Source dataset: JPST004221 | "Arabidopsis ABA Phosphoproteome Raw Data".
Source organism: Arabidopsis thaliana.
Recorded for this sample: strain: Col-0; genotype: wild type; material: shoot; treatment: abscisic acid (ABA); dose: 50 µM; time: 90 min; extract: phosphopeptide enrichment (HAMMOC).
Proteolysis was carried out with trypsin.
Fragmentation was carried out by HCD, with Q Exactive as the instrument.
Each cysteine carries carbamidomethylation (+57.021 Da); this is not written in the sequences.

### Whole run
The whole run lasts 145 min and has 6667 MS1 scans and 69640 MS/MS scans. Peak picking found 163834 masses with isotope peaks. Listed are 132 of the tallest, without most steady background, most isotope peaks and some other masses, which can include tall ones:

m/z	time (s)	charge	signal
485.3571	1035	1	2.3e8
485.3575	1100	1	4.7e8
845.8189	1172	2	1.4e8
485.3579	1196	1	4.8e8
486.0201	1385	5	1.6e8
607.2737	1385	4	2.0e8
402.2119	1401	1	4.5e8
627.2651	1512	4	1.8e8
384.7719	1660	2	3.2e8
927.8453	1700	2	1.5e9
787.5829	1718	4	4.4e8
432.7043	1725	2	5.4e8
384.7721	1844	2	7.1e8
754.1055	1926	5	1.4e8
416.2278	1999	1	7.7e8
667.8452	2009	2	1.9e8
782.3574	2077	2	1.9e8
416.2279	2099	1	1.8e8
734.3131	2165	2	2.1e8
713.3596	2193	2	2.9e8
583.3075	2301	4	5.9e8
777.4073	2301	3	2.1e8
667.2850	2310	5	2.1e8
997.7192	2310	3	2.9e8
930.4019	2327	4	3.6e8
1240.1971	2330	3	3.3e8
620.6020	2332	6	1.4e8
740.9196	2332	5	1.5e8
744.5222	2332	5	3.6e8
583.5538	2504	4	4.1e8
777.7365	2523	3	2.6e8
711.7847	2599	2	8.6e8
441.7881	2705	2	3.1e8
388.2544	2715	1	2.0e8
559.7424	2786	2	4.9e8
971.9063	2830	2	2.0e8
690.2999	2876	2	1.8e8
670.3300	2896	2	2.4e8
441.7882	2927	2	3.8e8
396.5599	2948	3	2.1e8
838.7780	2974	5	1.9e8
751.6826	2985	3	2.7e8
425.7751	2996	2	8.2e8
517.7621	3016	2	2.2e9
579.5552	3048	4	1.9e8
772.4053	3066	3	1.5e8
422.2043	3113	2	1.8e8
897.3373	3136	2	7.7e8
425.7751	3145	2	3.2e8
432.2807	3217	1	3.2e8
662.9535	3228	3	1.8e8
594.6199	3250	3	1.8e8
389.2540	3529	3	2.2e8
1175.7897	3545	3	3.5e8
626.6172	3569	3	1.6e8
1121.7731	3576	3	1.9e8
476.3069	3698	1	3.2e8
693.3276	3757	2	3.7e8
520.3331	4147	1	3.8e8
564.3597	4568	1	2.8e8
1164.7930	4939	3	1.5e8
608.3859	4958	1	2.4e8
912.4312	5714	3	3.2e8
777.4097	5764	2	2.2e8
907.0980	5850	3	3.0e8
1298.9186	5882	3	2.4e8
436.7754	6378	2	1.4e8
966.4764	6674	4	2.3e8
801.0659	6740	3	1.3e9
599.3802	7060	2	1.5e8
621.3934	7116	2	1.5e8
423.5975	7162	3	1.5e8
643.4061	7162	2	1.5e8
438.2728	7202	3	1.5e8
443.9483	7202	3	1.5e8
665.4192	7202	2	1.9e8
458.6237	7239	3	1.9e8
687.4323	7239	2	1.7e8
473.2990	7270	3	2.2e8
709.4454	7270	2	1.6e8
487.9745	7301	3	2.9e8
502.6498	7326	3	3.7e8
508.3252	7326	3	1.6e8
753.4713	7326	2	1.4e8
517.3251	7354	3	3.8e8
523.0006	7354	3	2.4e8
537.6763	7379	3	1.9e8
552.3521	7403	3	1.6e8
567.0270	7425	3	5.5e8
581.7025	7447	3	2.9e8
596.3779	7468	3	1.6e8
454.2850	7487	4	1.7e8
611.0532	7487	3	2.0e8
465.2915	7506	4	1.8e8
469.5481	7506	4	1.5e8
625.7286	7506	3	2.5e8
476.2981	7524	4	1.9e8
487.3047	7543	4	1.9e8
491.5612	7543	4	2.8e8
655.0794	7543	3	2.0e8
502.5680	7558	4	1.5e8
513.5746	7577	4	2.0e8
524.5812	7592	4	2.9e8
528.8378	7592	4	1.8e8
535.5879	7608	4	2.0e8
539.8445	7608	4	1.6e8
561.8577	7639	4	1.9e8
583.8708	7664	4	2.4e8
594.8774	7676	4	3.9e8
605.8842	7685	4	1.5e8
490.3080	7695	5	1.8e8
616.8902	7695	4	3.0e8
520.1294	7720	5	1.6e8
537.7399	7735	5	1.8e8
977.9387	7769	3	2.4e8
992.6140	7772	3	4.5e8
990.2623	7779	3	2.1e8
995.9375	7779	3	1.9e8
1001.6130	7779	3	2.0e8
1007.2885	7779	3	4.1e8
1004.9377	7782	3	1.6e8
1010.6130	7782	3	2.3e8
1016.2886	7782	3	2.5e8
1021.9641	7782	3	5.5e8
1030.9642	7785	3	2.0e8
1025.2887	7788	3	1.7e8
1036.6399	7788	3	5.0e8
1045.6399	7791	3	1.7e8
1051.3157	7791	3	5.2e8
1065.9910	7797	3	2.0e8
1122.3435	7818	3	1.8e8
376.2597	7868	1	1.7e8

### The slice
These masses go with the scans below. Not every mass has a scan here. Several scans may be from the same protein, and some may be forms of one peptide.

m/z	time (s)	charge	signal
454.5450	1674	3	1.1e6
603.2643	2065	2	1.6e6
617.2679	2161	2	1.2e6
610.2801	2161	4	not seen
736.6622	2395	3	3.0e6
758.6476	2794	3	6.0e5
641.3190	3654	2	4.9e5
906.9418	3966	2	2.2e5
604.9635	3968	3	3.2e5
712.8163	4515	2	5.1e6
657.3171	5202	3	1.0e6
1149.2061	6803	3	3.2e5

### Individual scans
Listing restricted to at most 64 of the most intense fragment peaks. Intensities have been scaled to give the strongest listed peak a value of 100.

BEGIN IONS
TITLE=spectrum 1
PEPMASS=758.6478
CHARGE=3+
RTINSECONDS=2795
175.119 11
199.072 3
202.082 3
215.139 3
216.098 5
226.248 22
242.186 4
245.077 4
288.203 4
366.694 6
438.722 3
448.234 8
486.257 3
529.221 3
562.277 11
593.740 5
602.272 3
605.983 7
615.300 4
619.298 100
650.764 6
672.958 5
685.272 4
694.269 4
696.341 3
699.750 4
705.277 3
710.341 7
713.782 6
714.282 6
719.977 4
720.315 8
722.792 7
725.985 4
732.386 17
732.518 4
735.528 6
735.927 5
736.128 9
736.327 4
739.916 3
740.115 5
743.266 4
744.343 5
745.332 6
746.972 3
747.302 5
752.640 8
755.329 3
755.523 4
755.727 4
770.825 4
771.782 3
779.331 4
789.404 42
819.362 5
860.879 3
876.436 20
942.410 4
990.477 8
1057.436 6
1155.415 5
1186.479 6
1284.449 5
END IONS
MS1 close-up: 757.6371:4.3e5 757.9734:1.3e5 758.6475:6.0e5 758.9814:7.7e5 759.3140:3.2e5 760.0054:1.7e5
Best match: IKEDEES(+79.97)EDENSGLGNCLR
Confidence: 99%
Annotation: 175.119: y1 | 288.203: y2 | 448.234: y3 | 562.277: y4 | 619.298: y5 | 732.386: y6 | 366.694: y6²⁺ | 789.404: y7 | 876.436: y8 | 438.722: y8²⁺ | 990.477: y9 | 242.186: b2 | 486.257: b4 | 615.300: b5 | 744.343: b6 | 1155.415: b9 | 1284.449: b10 | 699.750: b11²⁺ | 743.266: b12²⁺ | 771.782: b13²⁺ | 602.272: y5-NH3 | 942.410: b8-H3PO4 | 1057.436: b9-H3PO4 | 529.221: b9-H3PO4²⁺ | 1186.479: b10-H3PO4 | 593.740: b10-H3PO4²⁺ | 650.764: b11-H3PO4²⁺ | 722.792: b13-H3PO4²⁺ | 779.331: b14-H3PO4²⁺ | 725.985: precursor-H3PO4³⁺ | 752.640: precursor-H2O³⁺ | 202.082: internal NS | 245.077: internal ED

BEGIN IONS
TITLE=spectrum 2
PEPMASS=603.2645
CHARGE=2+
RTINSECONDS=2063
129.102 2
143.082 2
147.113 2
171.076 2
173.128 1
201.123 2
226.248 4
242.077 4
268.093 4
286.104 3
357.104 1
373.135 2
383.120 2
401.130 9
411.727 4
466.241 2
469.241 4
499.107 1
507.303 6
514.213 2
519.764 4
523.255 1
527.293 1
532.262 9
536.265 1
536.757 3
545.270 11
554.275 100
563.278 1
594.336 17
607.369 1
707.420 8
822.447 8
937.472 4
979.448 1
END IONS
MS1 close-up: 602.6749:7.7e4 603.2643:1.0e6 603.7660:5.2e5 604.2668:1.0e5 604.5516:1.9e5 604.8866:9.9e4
Best match: S(+79.97)TDDLSGFRK
Confidence: 95%
Annotation: 147.113: y1 | 507.303: y4 | 594.336: y5 | 707.420: y6 | 822.447: y7 | 411.727: y7²⁺ | 937.472: y8 | 469.241: y8²⁺ | 519.764: y9²⁺ | 499.107: b4 | 129.102: y1-H2O | 171.076: b2-H3PO4 | 286.104: b3-H3PO4 | 401.130: b4-H3PO4 | 514.213: b5-H3PO4 | 554.275: precursor-H3PO4²⁺ | 173.128: internal LS-CO | 201.123: internal LS

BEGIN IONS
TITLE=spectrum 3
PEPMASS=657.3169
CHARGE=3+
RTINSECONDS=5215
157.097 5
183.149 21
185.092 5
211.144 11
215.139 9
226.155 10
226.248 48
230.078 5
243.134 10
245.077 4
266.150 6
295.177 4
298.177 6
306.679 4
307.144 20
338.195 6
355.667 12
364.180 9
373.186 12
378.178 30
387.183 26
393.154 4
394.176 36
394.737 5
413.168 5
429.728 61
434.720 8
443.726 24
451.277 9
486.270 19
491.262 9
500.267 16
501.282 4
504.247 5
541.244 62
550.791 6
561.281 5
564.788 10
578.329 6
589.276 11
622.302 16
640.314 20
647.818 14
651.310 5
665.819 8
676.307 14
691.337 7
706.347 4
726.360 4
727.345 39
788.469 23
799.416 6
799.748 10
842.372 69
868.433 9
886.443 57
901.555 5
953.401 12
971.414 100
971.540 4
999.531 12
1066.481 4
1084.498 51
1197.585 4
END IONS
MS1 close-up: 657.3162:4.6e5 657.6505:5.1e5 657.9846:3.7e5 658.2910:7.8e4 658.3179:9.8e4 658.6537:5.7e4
Best match: PKS(+79.97)PVSPIIEDSVFSCK
Confidence: 90%
Annotation: 307.144: y2 | 394.176: y3 | 541.244: y4 | 640.314: y5 | 727.345: y6 | 364.180: y6²⁺ | 842.372: y7 | 971.414: y8 | 1084.498: y9 | 1197.585: y10 | 647.818: y11²⁺ | 691.337: y12²⁺ | 226.155: b2 | 393.154: b3 | 589.276: b5 | 676.307: b6 | 387.183: b7²⁺ | 886.443: b8 | 443.726: b8²⁺ | 999.531: b9 | 500.267: b9²⁺ | 564.788: b10²⁺ | 622.302: b11²⁺ | 665.819: b12²⁺ | 355.667: y6-NH3²⁺ | 953.401: y8-H2O | 1066.481: y9-H2O | 295.177: b3-H3PO4 | 578.329: b6-H3PO4 | 338.195: b7-H3PO4²⁺ | 378.178: b7-H2O²⁺ | 788.469: b8-H3PO4 | 868.433: b8-H2O | 394.737: b8-H3PO4²⁺ | 434.720: b8-H2O²⁺ | 901.555: b9-H3PO4 | 451.277: b9-H3PO4²⁺ | 491.262: b9-H2O²⁺ | 706.347: b13-H2O²⁺ | 561.281: a5 | 651.310: precursor-H2O³⁺ | 157.097: internal SP-CO | 183.149: internal PI-CO | 185.092: internal SP | 211.144: internal PI | 215.139: internal IE-CO | 243.134: internal IE | 245.077: internal ED | 298.177: internal SPI

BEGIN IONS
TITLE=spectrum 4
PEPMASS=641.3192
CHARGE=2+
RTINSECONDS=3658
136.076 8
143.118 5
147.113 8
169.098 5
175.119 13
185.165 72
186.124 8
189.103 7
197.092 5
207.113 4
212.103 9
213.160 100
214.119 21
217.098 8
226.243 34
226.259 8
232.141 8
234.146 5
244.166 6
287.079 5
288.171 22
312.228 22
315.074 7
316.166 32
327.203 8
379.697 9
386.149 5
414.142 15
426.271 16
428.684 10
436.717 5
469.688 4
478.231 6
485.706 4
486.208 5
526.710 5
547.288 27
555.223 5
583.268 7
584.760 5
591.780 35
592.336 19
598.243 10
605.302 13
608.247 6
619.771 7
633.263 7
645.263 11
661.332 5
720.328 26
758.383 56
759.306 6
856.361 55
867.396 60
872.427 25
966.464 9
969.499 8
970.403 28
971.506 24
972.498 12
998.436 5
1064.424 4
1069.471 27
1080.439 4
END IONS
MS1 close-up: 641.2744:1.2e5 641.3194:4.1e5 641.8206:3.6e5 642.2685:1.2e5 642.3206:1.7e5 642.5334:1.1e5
Best match: VLVNPNPS(+79.97)FSK
Confidence: 60%
Other candidates: VLVNPNPSFS(+79.97)K (35%)
Too few site-determining ions to place the modification firmly.
Annotation (top candidate): 147.113: y1 | 234.146: y2 | 645.263: y5 | 759.306: y6 | 856.361: y7 | 428.684: y7²⁺ | 970.403: y8 | 485.706: y8²⁺ | 1069.471: y9 | 591.780: y10²⁺ | 213.160: b2 | 312.228: b3 | 426.271: b4 | 547.288: y5-H3PO4 | 661.332: y6-H3PO4 | 758.383: y7-H3PO4 | 379.697: y7-H3PO4²⁺ | 872.427: y8-H3PO4 | 436.717: y8-H3PO4²⁺ | 583.268: y10-NH3²⁺ | 185.165: a2 | 186.124: internal VN-CO | 212.103: internal NP | 214.119: internal VN | 287.079: internal S(+79.97)F-CO | 315.074: internal S(+79.97)F | 327.203: internal LVN | 486.208: y8²⁺+i

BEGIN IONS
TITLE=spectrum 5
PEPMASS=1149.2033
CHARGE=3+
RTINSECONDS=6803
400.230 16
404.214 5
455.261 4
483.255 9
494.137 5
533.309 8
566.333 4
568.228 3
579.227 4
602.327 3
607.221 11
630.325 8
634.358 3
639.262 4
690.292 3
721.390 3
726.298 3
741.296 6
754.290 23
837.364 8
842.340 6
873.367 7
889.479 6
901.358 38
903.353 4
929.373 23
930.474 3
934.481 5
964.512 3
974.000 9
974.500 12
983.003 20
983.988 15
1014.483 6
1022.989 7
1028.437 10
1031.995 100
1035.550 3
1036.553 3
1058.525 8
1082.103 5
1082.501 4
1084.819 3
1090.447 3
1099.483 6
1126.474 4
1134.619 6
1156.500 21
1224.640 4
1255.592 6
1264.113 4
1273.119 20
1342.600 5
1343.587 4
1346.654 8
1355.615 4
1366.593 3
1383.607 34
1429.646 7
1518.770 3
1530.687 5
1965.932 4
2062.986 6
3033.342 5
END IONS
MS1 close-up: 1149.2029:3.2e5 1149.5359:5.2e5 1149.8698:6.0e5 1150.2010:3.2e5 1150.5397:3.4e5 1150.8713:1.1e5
Best match: DACM(+15.99)LFFPQSGLPPPLQTSSVGAVSTSSS(+79.97)PQR
Confidence: 65%
Other candidates: DACM(+15.99)LFFPQSGLPPPLQTSSVGAVSTS(+79.97)SSPQR (20%); DACM(+15.99)LFFPQSGLPPPLQTSSVGAVSTSS(+79.97)SPQR (15%)
Too few site-determining ions to place the modification firmly.
Annotation (top candidate): 400.230: y3 | 741.296: y6 | 842.340: y7 | 929.373: y8 | 1028.437: y9 | 1099.483: y10 | 1156.500: y11 | 1342.600: y13 | 1530.687: y15 | 1965.932: y19 | 2062.986: y20 | 1031.995: y20²⁺ | 1273.119: y25²⁺ | 1346.654: y26²⁺ | 494.137: b4 | 607.221: b5 | 754.290: b6 | 901.358: b7 | 1126.474: b9 | 1383.607: b12 | 1058.525: y11-H3PO4 | 934.481: y19-H3PO4²⁺ | 983.003: y20-H3PO4²⁺ | 1022.989: y20-H2O²⁺ | 1264.113: y25-H2O²⁺ | 690.292: b6-CH4SO | 837.364: b7-CH4SO | 1366.593: b12-NH3 | 579.227: a5 | 726.298: a6 | 873.367: a7 | 1355.615: a12 | 483.255: internal PQSGL | 533.309: internal PPPLQ | 568.228: internal CM(+15.99)LF | 634.358: internal PPPLQT

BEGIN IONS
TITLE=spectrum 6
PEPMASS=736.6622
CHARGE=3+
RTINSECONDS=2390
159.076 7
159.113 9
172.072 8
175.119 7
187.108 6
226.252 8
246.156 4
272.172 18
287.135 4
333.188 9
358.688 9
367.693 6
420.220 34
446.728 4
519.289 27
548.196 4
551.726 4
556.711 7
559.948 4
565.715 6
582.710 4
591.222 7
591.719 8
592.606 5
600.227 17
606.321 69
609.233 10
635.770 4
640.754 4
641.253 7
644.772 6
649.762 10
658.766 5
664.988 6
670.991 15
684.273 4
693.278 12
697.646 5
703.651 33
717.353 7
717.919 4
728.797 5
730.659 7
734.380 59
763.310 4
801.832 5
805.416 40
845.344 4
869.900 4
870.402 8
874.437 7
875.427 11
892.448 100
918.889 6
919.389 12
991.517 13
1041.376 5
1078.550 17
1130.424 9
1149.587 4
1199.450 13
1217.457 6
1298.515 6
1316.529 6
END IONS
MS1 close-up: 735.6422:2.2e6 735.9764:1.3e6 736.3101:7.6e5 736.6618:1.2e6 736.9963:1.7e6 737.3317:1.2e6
Best match: GNNGDVHS(+79.97)PTASVSAQSVSSAR
Confidence: 98%
Annotation: 175.119: y1 | 246.156: y2 | 333.188: y3 | 420.220: y4 | 519.289: y5 | 606.321: y6 | 734.380: y7 | 367.693: y7²⁺ | 805.416: y8 | 892.448: y9 | 446.728: y9²⁺ | 991.517: y10 | 1078.550: y11 | 1149.587: y12 | 172.072: b2 | 1130.424: b11 | 565.715: b11²⁺ | 1217.457: b12 | 609.233: b12²⁺ | 1316.529: b13 | 658.766: b13²⁺ | 801.832: b16²⁺ | 845.344: b17²⁺ | 717.353: y7-NH3 | 358.688: y7-H2O²⁺ | 874.437: y9-H2O | 875.427: y9-NH3 | 763.310: b8-H3PO4 | 1041.376: b10-H2O | 556.711: b11-H2O²⁺ | 1199.450: b12-H2O | 600.227: b12-H2O²⁺ | 1298.515: b13-H2O | 649.762: b13-H2O²⁺ | 693.278: b14-H2O²⁺ | 728.797: b15-H2O²⁺ | 730.659: precursor-H2O³⁺ | 159.076: internal AS | 159.113: internal SV-CO | 187.108: internal SV | 287.135: internal SAQ

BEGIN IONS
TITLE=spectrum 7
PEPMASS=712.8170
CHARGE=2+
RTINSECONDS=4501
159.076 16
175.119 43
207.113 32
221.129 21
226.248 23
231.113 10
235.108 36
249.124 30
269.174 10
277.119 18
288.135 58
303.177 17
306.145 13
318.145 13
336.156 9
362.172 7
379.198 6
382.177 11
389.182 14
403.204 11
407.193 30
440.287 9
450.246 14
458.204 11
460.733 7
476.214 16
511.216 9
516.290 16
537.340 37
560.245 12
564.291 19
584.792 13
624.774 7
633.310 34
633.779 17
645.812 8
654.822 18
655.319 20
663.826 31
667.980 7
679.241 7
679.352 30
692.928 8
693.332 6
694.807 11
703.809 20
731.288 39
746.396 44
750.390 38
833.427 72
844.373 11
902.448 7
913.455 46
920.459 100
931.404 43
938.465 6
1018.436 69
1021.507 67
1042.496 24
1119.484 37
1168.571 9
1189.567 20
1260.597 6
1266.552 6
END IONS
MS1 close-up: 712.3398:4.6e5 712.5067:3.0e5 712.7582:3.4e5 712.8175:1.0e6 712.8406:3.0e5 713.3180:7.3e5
Best match: ASFTSSLS(+79.97)NFQR
Confidence: 99%
Annotation: 175.119: y1 | 303.177: y2 | 450.246: y3 | 564.291: y4 | 731.288: y5 | 844.373: y6 | 931.404: y7 | 1018.436: y8 | 1119.484: y9 | 560.245: y9²⁺ | 1266.552: y10 | 633.779: y10²⁺ | 159.076: b2 | 306.145: b3 | 407.193: b4 | 633.310: y5-H3PO4 | 746.396: y6-H3PO4 | 833.427: y7-H3PO4 | 920.459: y8-H3PO4 | 460.733: y8-H3PO4²⁺ | 1021.507: y9-H3PO4 | 1168.571: y10-H3PO4 | 584.792: y10-H3PO4²⁺ | 624.774: y10-H2O²⁺ | 288.135: b3-H2O | 389.182: b4-H2O | 476.214: b5-H2O | 379.198: a4 | 663.826: precursor-H3PO4²⁺ | 703.809: precursor-H2O²⁺ | 221.129: internal FT-CO | 231.113: internal FT-H2O | 249.124: internal FT | 318.145: internal SFT-H2O | 336.156: internal SFT
Likely co-fragmented peptide: YAFEYAYLNNR [z=2] - 235.108: b2 | 382.177: b3 | 403.204: y3 | 511.216: b4 | 516.290: y4 | 679.352: y5 | 750.390: y6 | 913.455: y7 | 1042.496: y8 | 1189.567: y9 | 1260.597: y10

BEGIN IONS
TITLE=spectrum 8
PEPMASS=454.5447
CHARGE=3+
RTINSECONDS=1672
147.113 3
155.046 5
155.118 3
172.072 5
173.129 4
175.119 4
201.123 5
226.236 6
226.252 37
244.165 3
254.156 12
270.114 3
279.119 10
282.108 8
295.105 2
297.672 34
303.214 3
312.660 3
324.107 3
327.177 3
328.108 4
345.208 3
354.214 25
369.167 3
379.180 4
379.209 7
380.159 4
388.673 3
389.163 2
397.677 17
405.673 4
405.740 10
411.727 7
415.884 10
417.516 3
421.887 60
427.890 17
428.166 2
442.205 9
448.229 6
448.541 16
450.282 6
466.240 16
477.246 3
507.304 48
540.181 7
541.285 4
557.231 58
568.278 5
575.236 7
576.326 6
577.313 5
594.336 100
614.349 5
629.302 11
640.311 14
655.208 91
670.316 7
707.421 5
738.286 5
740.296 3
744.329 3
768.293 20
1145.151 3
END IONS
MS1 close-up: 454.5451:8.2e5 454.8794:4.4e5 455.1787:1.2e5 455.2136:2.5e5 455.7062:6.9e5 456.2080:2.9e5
Relative to scan 2, the neutral mass is about 156.10 Da heavier. Recurring here: scan 2's y1, y4, y5, y6 and y7²⁺. Moved by the same mass: scan 2's b4 to 655.208 (b5 here).
Best match: RS(+79.97)TDDLSGFRK
Confidence: 90%
Other candidates: RST(+79.97)DDLSGFRK (10%)
Too few site-determining ions to place the modification firmly.
Annotation (top candidate): 147.113: y1 | 303.214: y2 | 450.282: y3 | 507.304: y4 | 254.156: y4²⁺ | 594.336: y5 | 297.672: y5²⁺ | 707.421: y6 | 354.214: y6²⁺ | 411.727: y7²⁺ | 324.107: b2 | 540.181: b4 | 655.208: b5 | 328.108: b5²⁺ | 768.293: b6 | 428.166: b7²⁺ | 576.326: y5-H2O | 577.313: y5-NH3 | 345.208: y6-H2O²⁺ | 327.177: b3-H3PO4 | 442.205: b4-H3PO4 | 557.231: b5-H3PO4 | 279.119: b5-H3PO4²⁺ | 670.316: b6-H3PO4 | 379.180: b7-H3PO4²⁺ | 740.296: a6 | 421.887: precursor-H3PO4³⁺ | 448.541: precursor-H2O³⁺ | 173.129: internal LS-CO | 201.123: internal LS | 448.229: internal SGFR

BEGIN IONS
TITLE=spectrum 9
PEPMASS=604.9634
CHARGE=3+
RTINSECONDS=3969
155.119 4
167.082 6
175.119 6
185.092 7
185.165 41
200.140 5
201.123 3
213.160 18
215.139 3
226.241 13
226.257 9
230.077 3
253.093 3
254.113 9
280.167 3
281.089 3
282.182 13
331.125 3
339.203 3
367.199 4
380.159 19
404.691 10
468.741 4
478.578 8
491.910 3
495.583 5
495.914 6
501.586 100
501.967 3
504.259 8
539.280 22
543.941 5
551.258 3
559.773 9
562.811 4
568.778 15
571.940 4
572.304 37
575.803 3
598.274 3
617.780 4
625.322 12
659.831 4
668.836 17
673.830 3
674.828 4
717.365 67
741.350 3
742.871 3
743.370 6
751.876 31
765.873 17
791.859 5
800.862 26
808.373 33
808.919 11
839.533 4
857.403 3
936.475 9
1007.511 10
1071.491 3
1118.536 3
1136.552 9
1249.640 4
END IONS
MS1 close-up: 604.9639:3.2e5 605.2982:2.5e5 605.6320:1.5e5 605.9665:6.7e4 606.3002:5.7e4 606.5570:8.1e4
Best match: VLS(+79.97)PSIEAKPNCYVR
Confidence: 99%
Annotation: 175.119: y1 | 808.373: y6 | 404.691: y6²⁺ | 936.475: y7 | 468.741: y7²⁺ | 1007.511: y8 | 504.259: y8²⁺ | 1136.552: y9 | 568.778: y9²⁺ | 1249.640: y10 | 625.322: y10²⁺ | 668.836: y11²⁺ | 717.365: y12²⁺ | 478.578: y12³⁺ | 800.862: y13²⁺ | 857.403: y14²⁺ | 571.940: y14³⁺ | 213.160: b2 | 380.159: b3 | 1118.536: y9-H2O | 559.773: y9-H2O²⁺ | 659.831: y11-H2O²⁺ | 751.876: y13-H3PO4²⁺ | 791.859: y13-H2O²⁺ | 282.182: b3-H3PO4 | 185.165: a2 | 572.304: precursor-H3PO4³⁺ | 167.082: internal PS-H2O | 185.092: internal PS | 200.140: internal AK | 201.123: internal SI | 253.093: internal LS(+79.97)-CO | 281.089: internal LS(+79.97)

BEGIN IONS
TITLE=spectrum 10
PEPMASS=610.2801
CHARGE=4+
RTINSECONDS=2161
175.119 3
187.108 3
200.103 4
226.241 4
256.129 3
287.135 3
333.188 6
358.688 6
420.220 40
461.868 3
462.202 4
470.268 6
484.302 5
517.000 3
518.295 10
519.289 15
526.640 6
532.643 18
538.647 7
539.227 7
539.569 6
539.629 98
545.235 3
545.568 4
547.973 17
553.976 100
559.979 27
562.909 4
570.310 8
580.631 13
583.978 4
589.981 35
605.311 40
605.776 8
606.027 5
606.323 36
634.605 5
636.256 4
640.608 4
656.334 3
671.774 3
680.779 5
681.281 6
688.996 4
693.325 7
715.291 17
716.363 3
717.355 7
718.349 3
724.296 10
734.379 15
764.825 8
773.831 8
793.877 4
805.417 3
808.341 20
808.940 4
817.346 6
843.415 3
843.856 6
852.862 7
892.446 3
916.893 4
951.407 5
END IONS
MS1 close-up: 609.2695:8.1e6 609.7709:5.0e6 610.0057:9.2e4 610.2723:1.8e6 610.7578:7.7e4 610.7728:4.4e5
Compared with scan 6, this peptide measures about 230.13 Da heavier. The peaks in common include that scan's y1, y3, y4, y5, y6, y7, y8 and y9. Moved by the same mass, divided by the ion's charge: that scan's b11²⁺ to 680.779 (b13²⁺ here), b12²⁺ to 724.296 (b14²⁺ here), b13²⁺ to 773.831 (b15²⁺ here), b16²⁺ to 916.893 (b18²⁺ here).
Best match: TKGNN(+0.98)GDVHS(+79.97)PTASVSAQSVSSAR
Confidence: 75%
Other candidates: TKGN(+0.98)NGDVHS(+79.97)PTASVSAQSVSSAR (15%)
Annotation (top candidate): 175.119: y1 | 333.188: y3 | 420.220: y4 | 519.289: y5 | 606.323: y6 | 734.379: y7 | 805.417: y8 | 892.446: y9 | 287.135: b6²⁺ | 680.779: b13²⁺ | 724.296: b14²⁺ | 773.831: b15²⁺ | 817.346: b16²⁺ | 545.235: b16³⁺ | 852.862: b17²⁺ | 916.893: b18²⁺ | 640.608: b19³⁺ | 716.363: y7-H2O | 717.355: y7-NH3 | 358.688: y7-H2O²⁺ | 636.256: b12-H2O²⁺ | 671.774: b13-H2O²⁺ | 715.291: b14-H2O²⁺ | 764.825: b15-H2O²⁺ | 808.341: b16-H2O²⁺ | 843.856: b17-H2O²⁺ | 951.407: b19-H2O²⁺ | 605.776: precursor-H2O⁴⁺ | 606.027: precursor-NH3⁴⁺ | 545.568: b16³⁺+i | 681.281: b13²⁺+i

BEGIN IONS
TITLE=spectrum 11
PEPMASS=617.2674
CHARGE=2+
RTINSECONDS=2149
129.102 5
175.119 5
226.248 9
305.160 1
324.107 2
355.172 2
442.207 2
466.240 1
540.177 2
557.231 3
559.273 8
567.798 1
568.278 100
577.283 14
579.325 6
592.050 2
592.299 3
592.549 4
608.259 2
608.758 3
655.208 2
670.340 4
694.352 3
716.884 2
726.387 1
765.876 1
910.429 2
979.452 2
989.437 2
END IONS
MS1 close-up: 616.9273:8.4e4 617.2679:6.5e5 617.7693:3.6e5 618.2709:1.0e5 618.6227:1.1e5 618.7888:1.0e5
Compared with scan 8, this peptide measures about 128.09 Da lighter. The peaks in common include scan 8's b2, b4 and b5. Moved by the same mass: that scan's y2 to 175.119 (y1 here), y5 to 466.240 (y4 here), y6 to 579.325 (y5 here).
Best match: RS(+79.97)TDDLSGFR
Confidence: 98%
Annotation: 175.119: y1 | 466.240: y4 | 579.325: y5 | 694.352: y6 | 910.429: y8 | 324.107: b2 | 540.177: b4 | 655.208: b5 | 305.160: y2-NH3 | 979.452: y9-H3PO4 | 442.207: b4-H3PO4 | 557.231: b5-H3PO4 | 568.278: precursor-H3PO4²⁺ | 608.259: precursor-H2O²⁺ | 608.758: precursor-NH3²⁺

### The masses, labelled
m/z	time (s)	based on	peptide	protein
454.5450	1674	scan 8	RS(+79.97)TDDLSGFRK (site uncertain)	hypothetical protein (A0A7G2DXT7)
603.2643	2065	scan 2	S(+79.97)TDDLSGFRK	hypothetical protein (A0A7G2DXT7)
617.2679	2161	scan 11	RS(+79.97)TDDLSGFR	hypothetical protein (A0A7G2DXT7)
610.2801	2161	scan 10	TKGNN(+0.98)GDVHS(+79.97)PTASVSAQSVSSAR (uncertain)	EXO84B
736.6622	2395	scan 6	GNNGDVHS(+79.97)PTASVSAQSVSSAR	EXO84B
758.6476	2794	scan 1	IKEDEES(+79.97)EDENSGLGNCLR	ZFYVE26-like TPR repeats domain-containing protein (A0A5S9X165)
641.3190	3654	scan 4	VLVNPNPS(+79.97)FSK (site uncertain)	hypothetical protein (A0A7G2DXT7)
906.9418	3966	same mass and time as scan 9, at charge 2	VLS(+79.97)PSIEAKPNCYVR	ZFYVE26-like TPR repeats domain-containing protein (A0A5S9X165)
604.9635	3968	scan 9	VLS(+79.97)PSIEAKPNCYVR	ZFYVE26-like TPR repeats domain-containing protein (A0A5S9X165)
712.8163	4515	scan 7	ASFTSSLS(+79.97)NFQR	ZFYVE26-like TPR repeats domain-containing protein (A0A5S9X165)
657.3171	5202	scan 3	PKS(+79.97)PVSPIIEDSVFSCK	-
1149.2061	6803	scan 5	DACM(+15.99)LFFPQSGLPPPLQTSSVGAVSTSSS(+79.97)PQR (site uncertain)	ZFYVE26-like TPR repeats domain-containing protein (A0A5S9X165)

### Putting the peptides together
- Scans 1, 5, 7 and 9: 4 peptides of ZFYVE26-like TPR repeats domain-containing protein (C24_LOCUS8816, A0A5S9X165). These scans cover residues 114-132, 1149-1163, 1691-1702 and 2122-2153 of its 2487 residues.
- Scans 2, 4, 8 and 11: 4 peptides of hypothetical protein (AT9943_LOCUS2790, A0A7G2DXT7). These scans cover residues 94-104 and 166-176 of its 693 residues.
- Scans 6 and 10: 2 peptides of Exocyst complex component EXO84B (EXO84B, Q9LTB0). These scans cover residues 724-747 of its 752 residues.